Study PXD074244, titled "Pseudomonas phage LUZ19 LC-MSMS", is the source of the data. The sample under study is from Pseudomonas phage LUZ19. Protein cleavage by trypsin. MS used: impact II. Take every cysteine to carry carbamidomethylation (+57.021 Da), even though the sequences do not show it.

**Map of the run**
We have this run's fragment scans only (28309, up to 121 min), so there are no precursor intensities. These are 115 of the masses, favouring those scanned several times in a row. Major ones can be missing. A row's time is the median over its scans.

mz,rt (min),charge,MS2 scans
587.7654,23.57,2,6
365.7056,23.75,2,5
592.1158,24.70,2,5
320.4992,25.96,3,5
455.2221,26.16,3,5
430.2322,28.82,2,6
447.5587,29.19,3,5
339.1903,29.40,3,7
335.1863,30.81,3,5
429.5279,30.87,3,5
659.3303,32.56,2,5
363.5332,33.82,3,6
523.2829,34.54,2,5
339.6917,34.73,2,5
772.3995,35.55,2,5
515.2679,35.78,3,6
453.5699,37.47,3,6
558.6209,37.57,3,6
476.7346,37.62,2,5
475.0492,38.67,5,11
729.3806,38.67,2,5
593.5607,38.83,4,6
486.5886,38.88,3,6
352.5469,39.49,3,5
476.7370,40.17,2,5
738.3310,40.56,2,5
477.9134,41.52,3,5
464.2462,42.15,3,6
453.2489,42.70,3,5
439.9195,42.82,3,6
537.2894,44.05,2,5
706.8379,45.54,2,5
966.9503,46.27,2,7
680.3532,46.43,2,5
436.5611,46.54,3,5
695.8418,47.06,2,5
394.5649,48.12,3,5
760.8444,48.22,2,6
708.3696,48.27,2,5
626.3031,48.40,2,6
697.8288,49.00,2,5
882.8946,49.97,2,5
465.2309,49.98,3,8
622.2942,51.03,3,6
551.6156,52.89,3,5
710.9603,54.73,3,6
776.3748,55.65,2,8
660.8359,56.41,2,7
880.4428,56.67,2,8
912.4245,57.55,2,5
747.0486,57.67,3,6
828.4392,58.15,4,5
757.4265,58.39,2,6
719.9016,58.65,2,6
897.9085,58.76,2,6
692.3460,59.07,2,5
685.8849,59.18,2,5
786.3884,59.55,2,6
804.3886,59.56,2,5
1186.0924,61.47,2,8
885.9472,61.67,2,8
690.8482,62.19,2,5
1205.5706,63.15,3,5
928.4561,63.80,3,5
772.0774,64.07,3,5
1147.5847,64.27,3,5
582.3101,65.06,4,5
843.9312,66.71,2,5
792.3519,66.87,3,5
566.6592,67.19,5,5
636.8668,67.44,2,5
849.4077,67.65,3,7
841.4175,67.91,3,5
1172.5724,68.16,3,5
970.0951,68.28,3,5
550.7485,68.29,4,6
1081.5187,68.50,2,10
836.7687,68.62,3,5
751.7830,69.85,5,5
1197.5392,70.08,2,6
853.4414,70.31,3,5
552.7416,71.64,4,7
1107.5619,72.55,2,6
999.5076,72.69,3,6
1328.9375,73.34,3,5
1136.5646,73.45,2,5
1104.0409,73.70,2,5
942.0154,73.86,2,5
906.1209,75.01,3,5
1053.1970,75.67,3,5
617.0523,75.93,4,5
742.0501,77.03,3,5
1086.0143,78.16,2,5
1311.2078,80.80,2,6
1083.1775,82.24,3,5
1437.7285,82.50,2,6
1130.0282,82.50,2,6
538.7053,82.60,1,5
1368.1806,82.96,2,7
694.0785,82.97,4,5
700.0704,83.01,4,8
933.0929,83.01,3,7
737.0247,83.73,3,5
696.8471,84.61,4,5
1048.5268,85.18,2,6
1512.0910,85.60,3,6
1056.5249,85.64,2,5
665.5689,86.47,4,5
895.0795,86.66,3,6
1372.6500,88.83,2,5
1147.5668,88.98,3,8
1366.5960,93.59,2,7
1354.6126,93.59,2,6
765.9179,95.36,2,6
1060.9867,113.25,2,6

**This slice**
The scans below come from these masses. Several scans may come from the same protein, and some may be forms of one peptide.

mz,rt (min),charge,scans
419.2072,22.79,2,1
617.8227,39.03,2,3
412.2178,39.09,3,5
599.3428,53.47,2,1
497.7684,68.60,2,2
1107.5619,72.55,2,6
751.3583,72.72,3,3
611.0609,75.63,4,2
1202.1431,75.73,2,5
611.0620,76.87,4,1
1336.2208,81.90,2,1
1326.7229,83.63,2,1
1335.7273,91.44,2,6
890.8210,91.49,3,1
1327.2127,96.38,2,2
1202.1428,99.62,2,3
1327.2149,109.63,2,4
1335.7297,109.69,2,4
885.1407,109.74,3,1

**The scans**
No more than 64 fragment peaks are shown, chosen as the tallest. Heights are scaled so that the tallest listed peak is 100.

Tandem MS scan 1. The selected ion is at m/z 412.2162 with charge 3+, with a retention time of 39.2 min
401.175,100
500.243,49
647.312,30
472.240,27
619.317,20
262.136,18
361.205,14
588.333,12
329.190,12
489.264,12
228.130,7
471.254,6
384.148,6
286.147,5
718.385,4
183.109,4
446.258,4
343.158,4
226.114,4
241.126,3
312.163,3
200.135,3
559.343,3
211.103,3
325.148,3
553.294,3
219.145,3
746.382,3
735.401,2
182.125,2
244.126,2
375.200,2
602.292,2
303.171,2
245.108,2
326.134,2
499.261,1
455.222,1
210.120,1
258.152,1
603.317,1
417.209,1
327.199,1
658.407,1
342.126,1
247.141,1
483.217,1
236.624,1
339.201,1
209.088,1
First choice: REDVFVQVDK (prob. 99%)
Source protein: Phage particle protein (gp38, A9J7C7)
Annotated peaks: {"401.175": "b3", "500.243": "b4", "647.312": "b5", "472.240": "y4-17", "619.317": "a5", "262.136": "y2", "361.205": "y3", "588.333": "y5", "489.264": "y4", "471.254": "y4-18", "384.148": "b3-17", "286.147": "b2", "718.385": "y6-17", "343.158": "internal QVD", "746.382": "b6", "735.401": "y6", "244.126": "y2-18", "375.200": "internal FVQ", "245.108": "y2-17", "258.152": "a2", "327.199": "internal VQV", "247.141": "internal VF", "483.217": "b4-17", "236.624": "y4-17(2+)"}

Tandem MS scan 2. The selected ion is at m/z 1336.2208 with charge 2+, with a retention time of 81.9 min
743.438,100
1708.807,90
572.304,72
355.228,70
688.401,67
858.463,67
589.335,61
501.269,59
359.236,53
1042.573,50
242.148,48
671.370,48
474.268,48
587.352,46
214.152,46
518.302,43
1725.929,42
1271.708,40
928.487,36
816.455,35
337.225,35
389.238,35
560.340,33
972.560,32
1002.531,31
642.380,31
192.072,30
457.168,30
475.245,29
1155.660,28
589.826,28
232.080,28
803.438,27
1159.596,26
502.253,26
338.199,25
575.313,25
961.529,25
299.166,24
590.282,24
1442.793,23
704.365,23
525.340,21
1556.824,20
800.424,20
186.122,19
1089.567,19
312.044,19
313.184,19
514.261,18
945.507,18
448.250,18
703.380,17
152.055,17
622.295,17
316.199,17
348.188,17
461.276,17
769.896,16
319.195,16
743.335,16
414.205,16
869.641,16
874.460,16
First choice: QLLYAVQEGINTANLALDGVLDAIR selected as M+1 (prob. 75%); else QLLYAVQEGINTAN[+0.9840]LALDGVLDAIR (prob. 5%); else QLLYAVQEGIN[+0.9840]TANLALDGVLDAIR (prob. 5%)
Source protein: Phage particle protein (gp38, A9J7C7)
Annotated peaks for the first candidate: {"743.438": "y7", "572.304": "b5-17", "355.228": "b3", "688.401": "b6", "858.463": "y8", "589.335": "b5", "501.269": "b4-17", "359.236": "y3", "1042.573": "y10", "242.148": "b2", "671.370": "b6-17", "474.268": "y4", "587.352": "y5", "214.152": "a2", "518.302": "b4", "1725.929": "y17", "1271.708": "y24(2+)", "928.487": "b8-17", "816.455": "b7", "337.225": "b3-18", "1002.531": "b9", "1155.660": "y11", "945.507": "b8", "348.188": "internal LYA", "461.276": "internal LLYA"}

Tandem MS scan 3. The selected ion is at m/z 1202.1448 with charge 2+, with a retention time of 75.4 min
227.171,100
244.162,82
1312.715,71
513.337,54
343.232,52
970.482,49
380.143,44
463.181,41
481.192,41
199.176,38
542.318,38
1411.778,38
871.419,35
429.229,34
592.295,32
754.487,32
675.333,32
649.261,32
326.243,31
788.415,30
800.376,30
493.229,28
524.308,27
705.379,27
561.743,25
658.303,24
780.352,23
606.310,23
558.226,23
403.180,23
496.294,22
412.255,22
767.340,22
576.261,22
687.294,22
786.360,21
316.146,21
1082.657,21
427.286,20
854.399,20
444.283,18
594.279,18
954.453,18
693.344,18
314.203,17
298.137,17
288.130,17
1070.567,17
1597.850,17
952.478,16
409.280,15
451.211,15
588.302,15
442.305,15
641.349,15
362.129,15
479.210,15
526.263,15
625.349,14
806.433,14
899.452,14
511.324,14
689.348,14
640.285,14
First choice: ILVTDYTWVDDTNIQLAVVPK (prob. 99%)
Source protein: Phage particle protein (gp38, A9J7C7)
Annotated peaks: {"244.162": "y2", "1312.715": "y12", "513.337": "y5", "343.232": "y3", "380.143": "internal TDY", "481.192": "internal TDYT", "542.318": "b5", "1411.778": "y13", "754.487": "y7", "326.243": "b3", "788.415": "b7-18", "524.308": "b5-18", "705.379": "b6", "412.255": "internal QLAV", "1082.657": "y10", "427.286": "b4", "1597.850": "y14", "409.280": "b4-18", "442.305": "y4", "479.210": "internal VTDY", "806.433": "b7"}

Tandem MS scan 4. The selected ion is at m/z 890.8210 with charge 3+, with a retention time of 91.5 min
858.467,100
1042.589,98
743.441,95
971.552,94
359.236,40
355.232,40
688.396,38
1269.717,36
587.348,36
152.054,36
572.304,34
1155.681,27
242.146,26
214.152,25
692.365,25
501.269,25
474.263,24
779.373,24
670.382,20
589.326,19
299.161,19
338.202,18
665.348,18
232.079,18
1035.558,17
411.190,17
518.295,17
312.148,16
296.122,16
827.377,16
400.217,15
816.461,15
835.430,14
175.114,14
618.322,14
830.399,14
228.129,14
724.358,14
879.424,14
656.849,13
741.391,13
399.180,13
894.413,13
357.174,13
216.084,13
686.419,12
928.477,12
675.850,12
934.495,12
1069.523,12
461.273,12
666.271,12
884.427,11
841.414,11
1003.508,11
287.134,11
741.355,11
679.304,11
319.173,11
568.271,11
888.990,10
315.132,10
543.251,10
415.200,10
First choice: QLLYAVQEGINTANLALDGVLDAIR (prob. 99%)
Source protein: Phage particle protein (gp38, A9J7C7)
Annotated peaks: {"858.467": "y8", "1042.589": "y10", "743.441": "y7", "971.552": "y9", "359.236": "y3", "355.232": "b3", "688.396": "b6", "1269.717": "y12", "587.348": "y5", "572.304": "b5-17", "1155.681": "y11", "242.146": "b2", "214.152": "a2", "501.269": "b4-17", "474.263": "y4", "670.382": "b6-18", "589.326": "b5", "338.202": "b3-17", "518.295": "b4", "400.217": "internal INTA", "816.461": "b7", "357.174": "internal VQE", "686.419": "y6", "928.477": "b8-17", "461.273": "internal LLYA", "287.134": "internal NTA", "315.132": "internal QEG"}

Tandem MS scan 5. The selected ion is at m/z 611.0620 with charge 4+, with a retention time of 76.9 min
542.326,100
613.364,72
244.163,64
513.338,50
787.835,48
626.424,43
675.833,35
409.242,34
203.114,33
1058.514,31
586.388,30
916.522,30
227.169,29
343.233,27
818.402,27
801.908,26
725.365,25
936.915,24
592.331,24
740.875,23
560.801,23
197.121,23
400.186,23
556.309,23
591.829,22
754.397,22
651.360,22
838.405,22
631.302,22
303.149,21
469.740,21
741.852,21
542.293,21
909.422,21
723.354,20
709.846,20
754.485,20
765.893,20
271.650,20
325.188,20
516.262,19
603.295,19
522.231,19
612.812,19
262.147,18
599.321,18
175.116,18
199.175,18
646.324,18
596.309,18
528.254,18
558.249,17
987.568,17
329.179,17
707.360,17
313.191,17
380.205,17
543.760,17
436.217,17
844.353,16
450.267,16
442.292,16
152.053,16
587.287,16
Compared with scan 3, this peptide measures about 37.94 Da heavier. The peaks in common include that scan's b5, y2, y3, y5 and y7.
First choice: ILVTDYTWVDDTNIQLAVVPK, carrying a potassium ion in place of a proton (+37.956 Da) at an undetermined site (prob. 90%)
Source protein: Phage particle protein (gp38, A9J7C7)
Annotated peaks: {"542.326": "b5", "244.163": "y2", "513.338": "y5", "626.424": "y6", "675.833": "y12(2+)", "1058.514": "y18(2+)", "343.233": "y3", "818.402": "y14(2+)", "725.365": "y13(2+)", "754.485": "y7", "329.179": "internal TNI"}

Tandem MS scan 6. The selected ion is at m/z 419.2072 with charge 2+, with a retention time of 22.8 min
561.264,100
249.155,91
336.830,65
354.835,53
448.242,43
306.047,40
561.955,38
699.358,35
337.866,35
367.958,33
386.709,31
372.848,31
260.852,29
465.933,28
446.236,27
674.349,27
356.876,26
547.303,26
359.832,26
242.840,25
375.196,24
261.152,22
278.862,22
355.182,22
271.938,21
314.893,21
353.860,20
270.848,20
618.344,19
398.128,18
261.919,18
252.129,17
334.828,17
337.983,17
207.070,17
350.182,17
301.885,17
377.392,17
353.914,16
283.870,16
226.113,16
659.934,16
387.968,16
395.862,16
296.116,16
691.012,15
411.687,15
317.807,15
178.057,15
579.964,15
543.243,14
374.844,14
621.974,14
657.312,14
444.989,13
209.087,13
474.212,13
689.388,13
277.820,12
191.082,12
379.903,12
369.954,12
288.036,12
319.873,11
First choice: YIDANNK (prob. 98%)
Source protein: Phage particle protein (gp38, A9J7C7)
Annotated peaks: {"561.264": "y5", "249.155": "a2", "446.236": "y4", "674.349": "y6", "375.196": "y3", "261.152": "y2", "543.243": "y5-18", "657.312": "y6-17"}

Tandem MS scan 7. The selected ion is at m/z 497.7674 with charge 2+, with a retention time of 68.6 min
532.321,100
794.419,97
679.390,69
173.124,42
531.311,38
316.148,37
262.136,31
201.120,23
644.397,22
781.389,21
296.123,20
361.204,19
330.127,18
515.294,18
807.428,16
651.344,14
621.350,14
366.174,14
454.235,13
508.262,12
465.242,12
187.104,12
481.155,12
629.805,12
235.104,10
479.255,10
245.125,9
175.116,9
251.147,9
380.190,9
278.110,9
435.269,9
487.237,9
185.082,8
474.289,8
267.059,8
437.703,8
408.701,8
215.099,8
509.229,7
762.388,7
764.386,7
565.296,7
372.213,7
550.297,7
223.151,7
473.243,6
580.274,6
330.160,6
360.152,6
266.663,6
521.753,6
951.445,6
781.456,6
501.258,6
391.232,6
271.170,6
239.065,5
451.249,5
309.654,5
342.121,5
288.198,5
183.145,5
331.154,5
First choice: SLDFPFLR (prob. 99%)
Source protein: Phage particle protein (gp38, A9J7C7)
Annotated peaks: {"532.321": "y4", "794.419": "y6", "679.390": "y5", "173.124": "a2", "316.148": "b3", "201.120": "b2", "515.294": "y4-17", "175.116": "y1", "435.269": "y3", "360.152": "internal DFP", "266.663": "y4(2+)", "271.170": "y2-17", "288.198": "y2"}

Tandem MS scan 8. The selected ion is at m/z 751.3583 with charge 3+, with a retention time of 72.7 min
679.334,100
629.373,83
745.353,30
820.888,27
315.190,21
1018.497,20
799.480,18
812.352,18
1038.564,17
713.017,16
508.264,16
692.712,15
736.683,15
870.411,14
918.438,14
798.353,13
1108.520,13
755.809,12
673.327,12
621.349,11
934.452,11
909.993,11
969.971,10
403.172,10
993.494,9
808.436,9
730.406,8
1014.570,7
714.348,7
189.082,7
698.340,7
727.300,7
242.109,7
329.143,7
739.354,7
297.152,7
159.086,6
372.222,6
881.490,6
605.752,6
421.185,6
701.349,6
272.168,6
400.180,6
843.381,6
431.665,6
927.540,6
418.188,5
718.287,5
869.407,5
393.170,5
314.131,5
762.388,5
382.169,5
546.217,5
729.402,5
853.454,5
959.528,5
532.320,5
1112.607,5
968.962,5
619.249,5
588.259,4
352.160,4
First choice: DTPAQVPDTQFSQGIPFLPR and a calcium ion in place of two protons (+37.947 Da), position not fixed by the fragments (prob. 90%)
Source protein: Phage particle protein (gp38, A9J7C7)
Annotated peaks: {"679.334": "y18(3+)", "629.373": "y5", "745.353": "precursor-18(3+)", "820.888": "y14(2+)", "315.190": "y5(2+)", "1018.497": "y18(2+)", "799.480": "y7", "713.017": "y19(3+)", "870.411": "y15(2+)", "934.452": "y16(2+)", "969.971": "y17(2+)", "1014.570": "y9", "297.152": "internal PAQ", "272.168": "y2", "927.540": "y8", "314.131": "b3", "532.320": "y4"}

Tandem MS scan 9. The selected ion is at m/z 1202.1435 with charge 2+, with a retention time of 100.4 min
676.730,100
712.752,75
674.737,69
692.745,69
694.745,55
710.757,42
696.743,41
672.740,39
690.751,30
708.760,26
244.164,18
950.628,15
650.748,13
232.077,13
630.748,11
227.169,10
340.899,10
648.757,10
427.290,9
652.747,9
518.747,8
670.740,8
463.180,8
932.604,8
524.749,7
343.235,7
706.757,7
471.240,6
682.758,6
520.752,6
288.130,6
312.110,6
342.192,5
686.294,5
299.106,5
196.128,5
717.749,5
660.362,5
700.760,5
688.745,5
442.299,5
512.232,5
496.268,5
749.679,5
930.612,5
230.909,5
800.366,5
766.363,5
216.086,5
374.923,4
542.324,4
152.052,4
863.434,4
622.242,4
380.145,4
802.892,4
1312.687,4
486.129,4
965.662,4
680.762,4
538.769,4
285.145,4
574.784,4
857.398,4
Same precursor as scan 3, but 25 min later. The peaks in common include that scan's b4, b5, y2, y3, y4 and y12.
First choice: ILVTDYTWVDDTNIQLAVVPK (prob. 90%)
Source protein: Phage particle protein (gp38, A9J7C7)
Annotated peaks: {"244.164": "y2", "427.290": "b4", "343.235": "y3", "442.299": "y4", "542.324": "b5", "1312.687": "y12"}

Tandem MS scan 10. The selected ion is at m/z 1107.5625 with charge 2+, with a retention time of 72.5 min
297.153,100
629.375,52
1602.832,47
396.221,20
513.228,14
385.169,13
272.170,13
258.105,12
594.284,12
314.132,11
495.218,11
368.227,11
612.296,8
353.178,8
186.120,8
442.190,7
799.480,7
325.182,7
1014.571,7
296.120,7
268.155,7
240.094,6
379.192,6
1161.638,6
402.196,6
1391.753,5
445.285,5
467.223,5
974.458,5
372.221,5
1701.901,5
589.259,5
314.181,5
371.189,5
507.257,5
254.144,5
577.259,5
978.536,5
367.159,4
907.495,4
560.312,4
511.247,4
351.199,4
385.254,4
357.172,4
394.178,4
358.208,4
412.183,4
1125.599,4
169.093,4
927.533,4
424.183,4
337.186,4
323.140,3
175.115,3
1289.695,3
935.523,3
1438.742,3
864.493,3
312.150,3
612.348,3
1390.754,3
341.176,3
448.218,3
Against scan 8, the neutral mass is about 37.94 Da lighter. The peaks in common include scan 8's b3, y2, y5, y7, y8 and y9.
First choice: DTPAQVPDTQFSQGIPFLPR (prob. 99%)
Source protein: Phage particle protein (gp38, A9J7C7)
Annotated peaks: {"297.153": "internal PAQ", "629.375": "y5", "1602.832": "y14", "396.221": "internal PAQV", "513.228": "b5", "385.169": "b4", "272.170": "y2", "594.284": "b6-18", "314.132": "b3", "495.218": "b5-18", "368.227": "y3-17", "612.296": "b6", "442.190": "internal PDTQ", "799.480": "y7", "1014.571": "y9", "296.120": "b3-18", "1161.638": "y10", "1701.901": "y15", "589.259": "internal PDTQF", "367.159": "b4-18", "385.254": "y3", "357.172": "a4", "358.208": "internal IPF", "927.533": "y8", "1289.695": "y11", "612.348": "y5-17", "1390.754": "y12"}

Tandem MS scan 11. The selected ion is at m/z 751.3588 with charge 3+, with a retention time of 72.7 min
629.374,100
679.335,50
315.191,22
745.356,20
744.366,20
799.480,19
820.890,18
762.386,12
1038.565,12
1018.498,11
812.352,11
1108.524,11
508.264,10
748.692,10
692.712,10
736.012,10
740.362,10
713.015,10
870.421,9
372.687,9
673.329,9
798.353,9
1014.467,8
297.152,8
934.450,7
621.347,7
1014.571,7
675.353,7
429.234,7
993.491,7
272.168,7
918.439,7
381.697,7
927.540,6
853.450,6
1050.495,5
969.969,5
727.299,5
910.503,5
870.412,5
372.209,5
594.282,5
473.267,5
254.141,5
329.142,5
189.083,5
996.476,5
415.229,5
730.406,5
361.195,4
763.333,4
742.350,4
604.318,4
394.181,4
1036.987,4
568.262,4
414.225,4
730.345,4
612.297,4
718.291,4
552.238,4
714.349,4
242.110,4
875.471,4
Same precursor as scan 8 and at about the same time. Recurring here: scan 8's y9, y14(2+), y15(2+), y16(2+), y17(2+), y18(2+), y18(3+) and y19(3+).
First choice: DTPAQVPDTQFSQGIPFLPR with a calcium ion in place of two protons (+37.947 Da) (unlocalised) (prob. 90%)
Source protein: Phage particle protein (gp38, A9J7C7)
Annotated peaks: {"629.374": "y5", "679.335": "y18(3+)", "315.191": "y5(2+)", "745.356": "precursor-18(3+)", "799.480": "y7", "820.890": "y14(2+)", "1018.498": "y18(2+)", "713.015": "y19(3+)", "870.421": "y15(2+)", "297.152": "internal PAQ", "934.450": "y16(2+)", "1014.571": "y9", "272.168": "y2", "927.540": "y8", "969.969": "y17(2+)", "594.282": "b6-18", "189.083": "a2", "415.229": "internal GIPF", "612.297": "b6"}

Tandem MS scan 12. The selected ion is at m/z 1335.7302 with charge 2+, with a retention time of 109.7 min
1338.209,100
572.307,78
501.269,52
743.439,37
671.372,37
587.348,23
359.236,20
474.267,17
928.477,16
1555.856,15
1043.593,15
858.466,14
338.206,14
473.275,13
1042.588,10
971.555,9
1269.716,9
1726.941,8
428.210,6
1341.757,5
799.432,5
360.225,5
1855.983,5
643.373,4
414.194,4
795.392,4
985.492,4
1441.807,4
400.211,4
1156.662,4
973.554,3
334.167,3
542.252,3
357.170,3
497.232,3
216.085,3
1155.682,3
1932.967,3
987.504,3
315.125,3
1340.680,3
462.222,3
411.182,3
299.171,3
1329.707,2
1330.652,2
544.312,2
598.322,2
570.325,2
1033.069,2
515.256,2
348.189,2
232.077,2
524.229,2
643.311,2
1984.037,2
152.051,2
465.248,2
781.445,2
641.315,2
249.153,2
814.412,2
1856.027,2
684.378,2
Same neutral mass as scan 4, in a different charge state, but 18 min later. The peaks in common include scan 4's y4, y5, y7, y8, y9, y10, y11 and y12.
First choice: QLLYAVQEGINTANLALDGVLDAIR (prob. 90%)
Source protein: Phage particle protein (gp38, A9J7C7)
Annotated peaks: {"572.307": "b5-17", "501.269": "b4-17", "743.439": "y7", "671.372": "b6-17", "587.348": "y5", "359.236": "y3", "474.267": "y4", "928.477": "b8-17", "1555.856": "y15", "858.466": "y8", "338.206": "b3-17", "1042.588": "y10", "971.555": "y9", "1269.716": "y12", "428.210": "internal AVQE", "799.432": "b7-17", "985.492": "b9-17", "1441.807": "y14", "1155.682": "y11", "299.171": "internal AVQ", "570.325": "y5-17", "1033.069": "y20-17(2+)", "348.189": "internal LYA"}

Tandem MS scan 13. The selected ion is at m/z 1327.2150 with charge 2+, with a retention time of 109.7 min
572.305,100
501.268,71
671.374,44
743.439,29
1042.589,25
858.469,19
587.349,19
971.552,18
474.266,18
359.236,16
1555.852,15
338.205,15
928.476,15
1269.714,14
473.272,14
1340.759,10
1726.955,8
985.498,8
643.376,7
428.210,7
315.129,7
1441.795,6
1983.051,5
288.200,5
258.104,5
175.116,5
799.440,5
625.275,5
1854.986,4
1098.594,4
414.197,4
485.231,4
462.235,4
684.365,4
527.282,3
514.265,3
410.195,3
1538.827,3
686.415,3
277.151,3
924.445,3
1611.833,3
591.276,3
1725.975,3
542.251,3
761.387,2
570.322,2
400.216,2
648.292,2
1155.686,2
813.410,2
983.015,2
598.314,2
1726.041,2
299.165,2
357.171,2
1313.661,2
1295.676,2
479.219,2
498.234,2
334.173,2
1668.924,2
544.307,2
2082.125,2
Compared with scan 4, the neutral mass is about 17.03 Da lighter. The peaks in common include that scan's y5, y6, y7, y8, y9, y10, y11 and y12. Moved by the same mass: scan 4's b3 to 338.205, b4 to 501.268, b5 to 572.305, b6 to 671.374, b7 to 799.440.
First choice: [-17.0265]-QLLYAVQEGINTANLALDGVLDAIR (prob. 99%)
Source protein: Phage particle protein (gp38, A9J7C7)
Annotated peaks: {"572.305": "b5", "501.268": "b4", "671.374": "b6", "743.439": "y7", "1042.589": "y10", "858.469": "y8", "587.349": "y5", "971.552": "y9", "474.266": "y4", "359.236": "y3", "1555.852": "y15", "338.205": "b3", "928.476": "b8", "1269.714": "y12", "473.272": "a4", "1340.759": "y13", "985.498": "b9", "643.376": "a6", "428.210": "internal AVQE", "315.129": "internal QEG", "1441.795": "y14", "1983.051": "y19", "288.200": "y2", "175.116": "y1", "799.440": "b7", "1854.986": "y18", "1098.594": "b10", "414.197": "internal VQEG", "462.235": "internal YAVQ", "1538.827": "y15-17", "686.415": "y6", "1611.833": "b15", "1725.975": "y17", "570.322": "y5-17", "400.216": "internal INTA", "1155.686": "y11", "983.015": "y19-18(2+)", "1313.661": "b12", "1295.676": "b12-18", "334.173": "internal YAV", "1668.924": "y16", "2082.125": "y20"}

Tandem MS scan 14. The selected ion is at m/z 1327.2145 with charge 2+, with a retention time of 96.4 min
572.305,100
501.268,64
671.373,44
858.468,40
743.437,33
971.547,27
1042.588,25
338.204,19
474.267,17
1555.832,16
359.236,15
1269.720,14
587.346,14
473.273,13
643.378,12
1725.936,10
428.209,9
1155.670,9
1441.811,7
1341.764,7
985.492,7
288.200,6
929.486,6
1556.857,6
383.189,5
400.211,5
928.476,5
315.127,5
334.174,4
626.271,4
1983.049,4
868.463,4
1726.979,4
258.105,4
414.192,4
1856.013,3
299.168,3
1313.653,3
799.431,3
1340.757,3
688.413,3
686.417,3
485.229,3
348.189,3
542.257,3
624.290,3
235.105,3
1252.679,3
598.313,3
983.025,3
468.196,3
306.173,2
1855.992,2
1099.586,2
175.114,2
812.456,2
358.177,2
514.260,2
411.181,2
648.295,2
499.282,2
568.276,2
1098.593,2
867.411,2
Same precursor as scan 13, but 13 min earlier. The peaks in common include that scan's y9, y10, y11, y12, y13, y14, y15 and y19.
First choice: [-17.0265]-QLLYAVQEGINTANLALDGVLDAIR (prob. 99%)
Source protein: Phage particle protein (gp38, A9J7C7)
Annotated peaks: {"572.305": "b5", "501.268": "b4", "671.373": "b6", "858.468": "y8", "743.437": "y7", "971.547": "y9", "1042.588": "y10", "338.204": "b3", "474.267": "y4", "1555.832": "y15", "359.236": "y3", "1269.720": "y12", "587.346": "y5", "473.273": "a4", "643.378": "a6", "1725.936": "y17", "428.209": "internal AVQE", "1155.670": "y11", "1441.811": "y14", "985.492": "b9", "288.200": "y2", "928.476": "b8", "315.127": "internal QEG", "334.174": "internal YAV", "1983.049": "y19", "258.105": "internal QE", "299.168": "internal AVQ", "1313.653": "b12", "799.431": "b7", "1340.757": "y13", "686.417": "y6", "348.189": "internal LYA", "235.105": "internal YA", "1252.679": "y12-17", "983.025": "y19-18(2+)", "1098.593": "b10"}

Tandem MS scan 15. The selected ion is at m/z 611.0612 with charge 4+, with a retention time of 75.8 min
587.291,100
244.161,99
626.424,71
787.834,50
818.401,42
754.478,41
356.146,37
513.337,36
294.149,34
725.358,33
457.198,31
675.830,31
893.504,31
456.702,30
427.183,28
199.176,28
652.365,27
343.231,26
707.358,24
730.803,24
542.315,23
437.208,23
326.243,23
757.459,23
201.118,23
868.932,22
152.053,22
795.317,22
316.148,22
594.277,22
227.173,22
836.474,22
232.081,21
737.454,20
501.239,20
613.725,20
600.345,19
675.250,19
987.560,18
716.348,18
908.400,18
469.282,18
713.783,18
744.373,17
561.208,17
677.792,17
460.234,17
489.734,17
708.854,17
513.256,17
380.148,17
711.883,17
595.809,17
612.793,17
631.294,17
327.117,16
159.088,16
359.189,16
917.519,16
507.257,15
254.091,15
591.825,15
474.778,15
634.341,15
Relative to scan 3, the neutral mass is about 37.94 Da heavier. Recurring here: scan 3's b3, b5, y2, y3, y5 and y7.
First choice: ILVTDYTWVDDTNIQLAVVPK + a calcium ion in place of two protons (+37.947 Da) (site open) (prob. 90%)
Source protein: Phage particle protein (gp38, A9J7C7)
Annotated peaks: {"244.161": "y2", "626.424": "y6", "818.401": "y14(2+)", "754.478": "y7", "513.337": "y5", "725.358": "y13(2+)", "675.830": "y12(2+)", "199.176": "a2", "343.231": "y3", "542.315": "b5", "326.243": "b3", "868.932": "y15(2+)", "316.148": "internal VTD", "227.173": "b2", "737.454": "y7-17", "716.348": "y13-18(2+)"}

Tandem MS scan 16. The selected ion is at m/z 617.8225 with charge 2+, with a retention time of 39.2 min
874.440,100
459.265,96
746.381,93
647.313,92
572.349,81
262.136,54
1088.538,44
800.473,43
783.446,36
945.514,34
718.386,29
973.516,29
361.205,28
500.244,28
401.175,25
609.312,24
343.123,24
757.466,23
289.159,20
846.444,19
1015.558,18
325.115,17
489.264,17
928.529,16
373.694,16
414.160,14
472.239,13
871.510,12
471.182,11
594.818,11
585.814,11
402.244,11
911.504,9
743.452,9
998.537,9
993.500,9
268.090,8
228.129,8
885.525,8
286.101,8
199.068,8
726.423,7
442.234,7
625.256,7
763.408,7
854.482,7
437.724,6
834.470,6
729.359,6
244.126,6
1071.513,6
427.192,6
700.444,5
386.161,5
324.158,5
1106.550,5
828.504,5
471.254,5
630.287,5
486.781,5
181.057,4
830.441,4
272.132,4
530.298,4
The same neutral mass as scan 1, in a different charge state and at about the same time. Shared peaks include that scan's b3, b4, b5, b6, y2, y3 and y4.
First choice: REDVFVQVDK (prob. 99%)
Source protein: Phage particle protein (gp38, A9J7C7)
Annotated peaks: {"874.440": "b7", "746.381": "b6", "647.313": "b5", "262.136": "y2", "1088.538": "b9", "945.514": "a8", "718.386": "y6-17", "973.516": "b8", "361.205": "y3", "500.244": "b4", "401.175": "b3", "609.312": "precursor-17(2+)", "846.444": "a7", "489.264": "y4", "373.694": "b6(2+)", "472.239": "y4-17", "437.724": "b7(2+)", "834.470": "y7", "729.359": "b6-17", "244.126": "y2-18", "1071.513": "b9-17", "324.158": "b5(2+)", "471.254": "y4-18", "630.287": "b5-17"}

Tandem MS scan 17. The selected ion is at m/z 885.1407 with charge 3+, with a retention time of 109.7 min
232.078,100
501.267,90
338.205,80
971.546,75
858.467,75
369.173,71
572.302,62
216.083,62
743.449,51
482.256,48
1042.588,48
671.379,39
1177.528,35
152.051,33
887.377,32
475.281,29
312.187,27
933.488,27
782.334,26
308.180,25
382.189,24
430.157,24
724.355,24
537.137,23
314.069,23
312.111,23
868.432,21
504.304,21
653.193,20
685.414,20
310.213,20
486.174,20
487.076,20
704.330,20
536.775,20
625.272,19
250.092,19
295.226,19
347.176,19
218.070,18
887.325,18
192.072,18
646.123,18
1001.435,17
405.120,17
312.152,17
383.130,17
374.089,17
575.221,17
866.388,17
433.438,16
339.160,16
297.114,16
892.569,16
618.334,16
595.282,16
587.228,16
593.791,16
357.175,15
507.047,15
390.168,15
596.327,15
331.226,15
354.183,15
Same neutral mass as scan 14, at another charge, but 13 min later. Shared peaks include that scan's b3, b4, b5, b6, y7, y8, y9 and y10.
First choice: [-17.0265]-QLLYAVQEGINTANLALDGVLDAIR (prob. 90%)
Source protein: Phage particle protein (gp38, A9J7C7)
Annotated peaks: {"501.267": "b4", "338.205": "b3", "971.546": "y9", "858.467": "y8", "572.302": "b5", "743.449": "y7", "1042.588": "y10", "671.379": "b6", "310.213": "a3", "357.175": "internal VQE"}

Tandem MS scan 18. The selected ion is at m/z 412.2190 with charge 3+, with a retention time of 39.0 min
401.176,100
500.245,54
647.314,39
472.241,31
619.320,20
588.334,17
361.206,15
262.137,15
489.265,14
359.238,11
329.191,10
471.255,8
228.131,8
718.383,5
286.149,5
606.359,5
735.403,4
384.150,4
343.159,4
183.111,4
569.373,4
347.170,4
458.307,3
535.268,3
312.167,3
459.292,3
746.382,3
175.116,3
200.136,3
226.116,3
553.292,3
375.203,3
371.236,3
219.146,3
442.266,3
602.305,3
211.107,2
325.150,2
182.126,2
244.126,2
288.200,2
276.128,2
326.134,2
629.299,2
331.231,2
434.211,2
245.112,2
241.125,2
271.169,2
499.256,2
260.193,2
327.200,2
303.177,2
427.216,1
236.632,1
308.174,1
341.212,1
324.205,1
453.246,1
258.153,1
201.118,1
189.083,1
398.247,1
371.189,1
Same neutral mass as scan 16, in a different charge state and at about the same time. Shared peaks include that scan's b3, b4, b5, b6, y2, y3 and y4.
First choice: REDVFVQVDK (prob. 99%)
Source protein: Phage particle protein (gp38, A9J7C7)
Annotated peaks: {"401.176": "b3", "500.245": "b4", "647.314": "b5", "472.241": "y4-17", "619.320": "a5", "588.334": "y5", "361.206": "y3", "262.137": "y2", "489.265": "y4", "471.255": "y4-18", "718.383": "y6-17", "286.149": "b2", "735.403": "y6", "384.150": "b3-17", "343.159": "internal QVD", "746.382": "b6", "375.203": "internal FVQ", "244.126": "y2-18", "629.299": "b5-18", "245.112": "y2-17", "327.200": "internal VQV", "258.153": "a2"}

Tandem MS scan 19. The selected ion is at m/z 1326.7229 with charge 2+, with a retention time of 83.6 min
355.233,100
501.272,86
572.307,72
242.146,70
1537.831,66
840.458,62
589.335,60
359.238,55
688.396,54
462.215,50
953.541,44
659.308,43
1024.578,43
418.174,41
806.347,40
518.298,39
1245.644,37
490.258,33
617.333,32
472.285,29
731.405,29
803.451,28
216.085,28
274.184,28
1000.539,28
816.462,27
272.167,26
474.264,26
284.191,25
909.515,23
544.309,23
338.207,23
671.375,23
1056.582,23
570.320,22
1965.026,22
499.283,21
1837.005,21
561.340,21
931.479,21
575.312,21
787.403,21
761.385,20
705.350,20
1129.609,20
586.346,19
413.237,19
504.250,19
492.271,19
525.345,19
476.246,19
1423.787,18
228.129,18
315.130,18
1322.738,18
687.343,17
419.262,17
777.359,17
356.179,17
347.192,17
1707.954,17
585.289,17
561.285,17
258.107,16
Against scan 4, the neutral mass is about 18.01 Da lighter. The peaks in common include scan 4's b2, b3, b4, b5, b6, b7, y3 and y4. Shifted by that mass: that scan's y8 to 840.458, y9 to 953.541, y10 to 1024.578.
First choice: QLLYAVQEGINTANLALD[-18.0106]GVLDAIR (prob. 85%)
Source protein: Phage particle protein (gp38, A9J7C7)
Annotated peaks: {"355.233": "b3", "501.272": "b4-17", "572.307": "b5-17", "242.146": "b2", "1537.831": "y15", "840.458": "y8", "589.335": "b5", "359.238": "y3", "688.396": "b6", "953.541": "y9", "1024.578": "y10", "518.298": "b4", "816.462": "b7", "474.264": "y4", "338.207": "b3-17", "671.375": "b6-17", "570.320": "y5-17", "1965.026": "y19", "1837.005": "y18", "561.340": "a5", "413.237": "internal LDAI", "1423.787": "y14", "315.130": "internal QEG", "1322.738": "y13", "1707.954": "y17", "258.107": "internal QE"}

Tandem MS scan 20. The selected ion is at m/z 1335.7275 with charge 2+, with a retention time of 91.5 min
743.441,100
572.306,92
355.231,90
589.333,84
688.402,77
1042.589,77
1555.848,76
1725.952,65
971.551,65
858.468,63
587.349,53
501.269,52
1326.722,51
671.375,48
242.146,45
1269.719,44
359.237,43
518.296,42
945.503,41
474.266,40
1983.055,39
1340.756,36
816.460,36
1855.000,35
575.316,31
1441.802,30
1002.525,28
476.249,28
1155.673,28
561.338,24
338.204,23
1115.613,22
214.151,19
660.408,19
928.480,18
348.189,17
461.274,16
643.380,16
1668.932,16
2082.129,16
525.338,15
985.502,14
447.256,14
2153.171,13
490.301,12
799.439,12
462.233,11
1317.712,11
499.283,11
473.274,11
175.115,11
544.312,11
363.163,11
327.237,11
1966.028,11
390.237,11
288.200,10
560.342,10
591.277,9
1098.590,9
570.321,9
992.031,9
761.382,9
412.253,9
The same neutral mass as scan 4, at another charge and at about the same time. The peaks in common include scan 4's y4, y5, y7, y8, y9, y10, y11 and y12.
First choice: QLLYAVQEGINTANLALDGVLDAIR (prob. 99%)
Source protein: Phage particle protein (gp38, A9J7C7)
Annotated peaks: {"743.441": "y7", "572.306": "b5-17", "355.231": "b3", "589.333": "b5", "688.402": "b6", "1042.589": "y10", "1555.848": "y15", "1725.952": "y17", "971.551": "y9", "858.468": "y8", "587.349": "y5", "501.269": "b4-17", "1326.722": "precursor-18(2+)", "671.375": "b6-17", "242.146": "b2", "1269.719": "y12", "359.237": "y3", "518.296": "b4", "945.503": "b8", "474.266": "y4", "1983.055": "y19", "1340.756": "y13", "816.460": "b7", "1855.000": "y18", "1441.802": "y14", "1002.525": "b9", "1155.673": "y11", "561.338": "a5", "338.204": "b3-17", "1115.613": "b10", "214.151": "a2", "660.408": "a6", "928.480": "b8-17", "348.189": "internal LYA", "461.274": "internal LLYA", "1668.932": "y16", "2082.129": "y20", "985.502": "b9-17", "2153.171": "y21", "490.301": "a4", "799.439": "b7-17", "462.233": "internal YAVQ", "327.237": "a3", "1966.028": "y19-17", "390.237": "internal LLY", "288.200": "y2", "1098.590": "b10-17", "570.321": "y5-17", "992.031": "y19(2+)", "412.253": "internal NLAL"}

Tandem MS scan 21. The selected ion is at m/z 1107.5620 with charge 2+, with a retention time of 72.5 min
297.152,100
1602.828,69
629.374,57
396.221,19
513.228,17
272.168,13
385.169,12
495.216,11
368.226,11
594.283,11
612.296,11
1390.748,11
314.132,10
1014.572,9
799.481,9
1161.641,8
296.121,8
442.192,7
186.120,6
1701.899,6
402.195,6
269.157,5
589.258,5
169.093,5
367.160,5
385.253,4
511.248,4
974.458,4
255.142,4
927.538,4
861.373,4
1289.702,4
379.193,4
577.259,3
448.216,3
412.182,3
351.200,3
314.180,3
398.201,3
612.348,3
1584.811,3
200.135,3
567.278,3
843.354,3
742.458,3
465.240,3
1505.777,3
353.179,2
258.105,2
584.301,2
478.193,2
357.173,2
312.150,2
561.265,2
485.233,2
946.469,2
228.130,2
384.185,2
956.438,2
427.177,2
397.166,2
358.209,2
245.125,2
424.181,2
The same precursor as scan 10 and at about the same time. Shared peaks include that scan's y7, y8, y9, y10, y11, y12, y14 and y15.
First choice: DTPAQVPDTQFSQGIPFLPR (prob. 99%)
Source protein: Phage particle protein (gp38, A9J7C7)
Annotated peaks: {"297.152": "internal PAQ", "1602.828": "y14", "629.374": "y5", "396.221": "internal PAQV", "513.228": "b5", "272.168": "y2", "385.169": "b4", "495.216": "b5-18", "368.226": "y3-17", "594.283": "b6-18", "612.296": "b6", "1390.748": "y12", "314.132": "b3", "1014.572": "y9", "799.481": "y7", "1161.641": "y10", "296.121": "b3-18", "442.192": "internal PDTQ", "1701.899": "y15", "589.258": "internal PDTQF", "367.160": "b4-18", "385.253": "y3", "255.142": "y2-17", "927.538": "y8", "1289.702": "y11", "398.201": "internal TPAQ", "612.348": "y5-17", "1584.811": "y14-18", "742.458": "y6", "1505.777": "y13", "584.301": "a6", "357.173": "a4", "485.233": "a5", "358.209": "internal IPF"}

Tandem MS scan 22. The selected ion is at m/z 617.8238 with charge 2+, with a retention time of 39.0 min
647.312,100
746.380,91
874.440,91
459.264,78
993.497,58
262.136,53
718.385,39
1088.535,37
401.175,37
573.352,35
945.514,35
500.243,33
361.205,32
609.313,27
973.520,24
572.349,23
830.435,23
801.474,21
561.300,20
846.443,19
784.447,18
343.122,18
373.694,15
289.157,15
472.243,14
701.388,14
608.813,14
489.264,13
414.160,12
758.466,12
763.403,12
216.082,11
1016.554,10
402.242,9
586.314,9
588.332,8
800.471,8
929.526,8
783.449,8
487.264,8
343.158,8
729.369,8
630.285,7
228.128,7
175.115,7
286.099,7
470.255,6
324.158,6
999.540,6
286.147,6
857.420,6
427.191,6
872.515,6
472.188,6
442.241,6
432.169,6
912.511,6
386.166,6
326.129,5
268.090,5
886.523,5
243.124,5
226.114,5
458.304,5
Same neutral mass as scan 18, at another charge and at about the same time. Shared peaks include that scan's b3, b4, b5, b6, y2, y3, y4 and y5.
First choice: REDVFVQVDK (prob. 99%)
Source protein: Phage particle protein (gp38, A9J7C7)
Annotated peaks: {"647.312": "b5", "746.380": "b6", "874.440": "b7", "262.136": "y2", "718.385": "y6-17", "1088.535": "b9", "401.175": "b3", "945.514": "a8", "500.243": "b4", "361.205": "y3", "609.313": "precursor-17(2+)", "973.520": "b8", "846.443": "a7", "373.694": "b6(2+)", "472.243": "y4-17", "608.813": "precursor-18(2+)", "489.264": "y4", "588.332": "y5", "487.264": "b8(2+)", "343.158": "internal QVD", "630.285": "b5-17", "324.158": "b5(2+)", "286.147": "b2", "857.420": "b7-17"}

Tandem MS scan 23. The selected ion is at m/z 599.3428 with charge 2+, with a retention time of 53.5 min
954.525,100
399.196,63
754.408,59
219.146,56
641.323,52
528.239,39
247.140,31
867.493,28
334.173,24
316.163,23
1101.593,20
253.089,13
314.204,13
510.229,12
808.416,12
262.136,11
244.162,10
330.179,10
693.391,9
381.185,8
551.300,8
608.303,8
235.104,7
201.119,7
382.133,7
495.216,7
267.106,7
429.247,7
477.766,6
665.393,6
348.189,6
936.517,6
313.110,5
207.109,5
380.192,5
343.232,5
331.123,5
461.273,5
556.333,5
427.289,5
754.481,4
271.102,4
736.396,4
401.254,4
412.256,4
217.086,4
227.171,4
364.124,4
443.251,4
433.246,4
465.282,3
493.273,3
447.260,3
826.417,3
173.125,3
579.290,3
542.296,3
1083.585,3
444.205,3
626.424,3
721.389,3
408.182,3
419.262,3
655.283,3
Compared with scan 3, the neutral mass is about 1205.60 Da lighter. Shared peaks include scan 3's y2, y3 and y7.
First choice: DTNIQLAVVPK (prob. 90%)
Source protein: Phage particle protein (gp38, A9J7C7)
Annotated peaks: {"954.525": "b9", "244.162": "y2", "936.517": "b9-18", "313.110": "b3-18", "343.232": "y3", "331.123": "b3", "754.481": "y7", "217.086": "b2", "444.205": "b4", "626.424": "y6"}

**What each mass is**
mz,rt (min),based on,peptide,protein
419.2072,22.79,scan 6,YIDANNK,gp38
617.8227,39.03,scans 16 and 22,REDVFVQVDK,gp38
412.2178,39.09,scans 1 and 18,REDVFVQVDK,gp38
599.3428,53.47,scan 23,DTNIQLAVVPK,gp38
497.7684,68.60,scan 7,SLDFPFLR,gp38
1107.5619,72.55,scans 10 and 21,DTPAQVPDTQFSQGIPFLPR,gp38
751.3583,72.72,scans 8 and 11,"DTPAQVPDTQFSQGIPFLPR and a calcium ion in place of two protons (+37.947 Da), position not fixed by the fragments",gp38
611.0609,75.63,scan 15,"ILVTDYTWVDDTNIQLAVVPK and a calcium ion in place of two protons (+37.947 Da), position not fixed by the fragments",gp38
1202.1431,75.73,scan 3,ILVTDYTWVDDTNIQLAVVPK,gp38
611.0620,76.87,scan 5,ILVTDYTWVDDTNIQLAVVPK + a potassium ion in place of a proton (+37.956 Da) (site open),gp38
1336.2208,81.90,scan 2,QLLYAVQEGINTANLALDGVLDAIR selected as M+1 (modification uncertain),gp38
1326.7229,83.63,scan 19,QLLYAVQEGINTANLALD[-18.0106]GVLDAIR,gp38
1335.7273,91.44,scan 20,QLLYAVQEGINTANLALDGVLDAIR,gp38
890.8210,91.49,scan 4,QLLYAVQEGINTANLALDGVLDAIR,gp38
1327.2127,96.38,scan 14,[-17.0265]-QLLYAVQEGINTANLALDGVLDAIR,gp38
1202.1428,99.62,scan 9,ILVTDYTWVDDTNIQLAVVPK,gp38
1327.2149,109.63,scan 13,[-17.0265]-QLLYAVQEGINTANLALDGVLDAIR,gp38
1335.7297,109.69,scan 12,QLLYAVQEGINTANLALDGVLDAIR,gp38
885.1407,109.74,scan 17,[-17.0265]-QLLYAVQEGINTANLALDGVLDAIR,gp38

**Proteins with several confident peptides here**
- Scans 1, 2, 3, 4, 5, 6, 7, 8, 9, 10, 11, 12, 13, 14, 15, 16, 17, 18, 19, 20, 21, 22 and 23: 7 peptides of Phage particle protein (gp38, A9J7C7). These scans cover residues 21-59 and 69-120 of its 251 residues.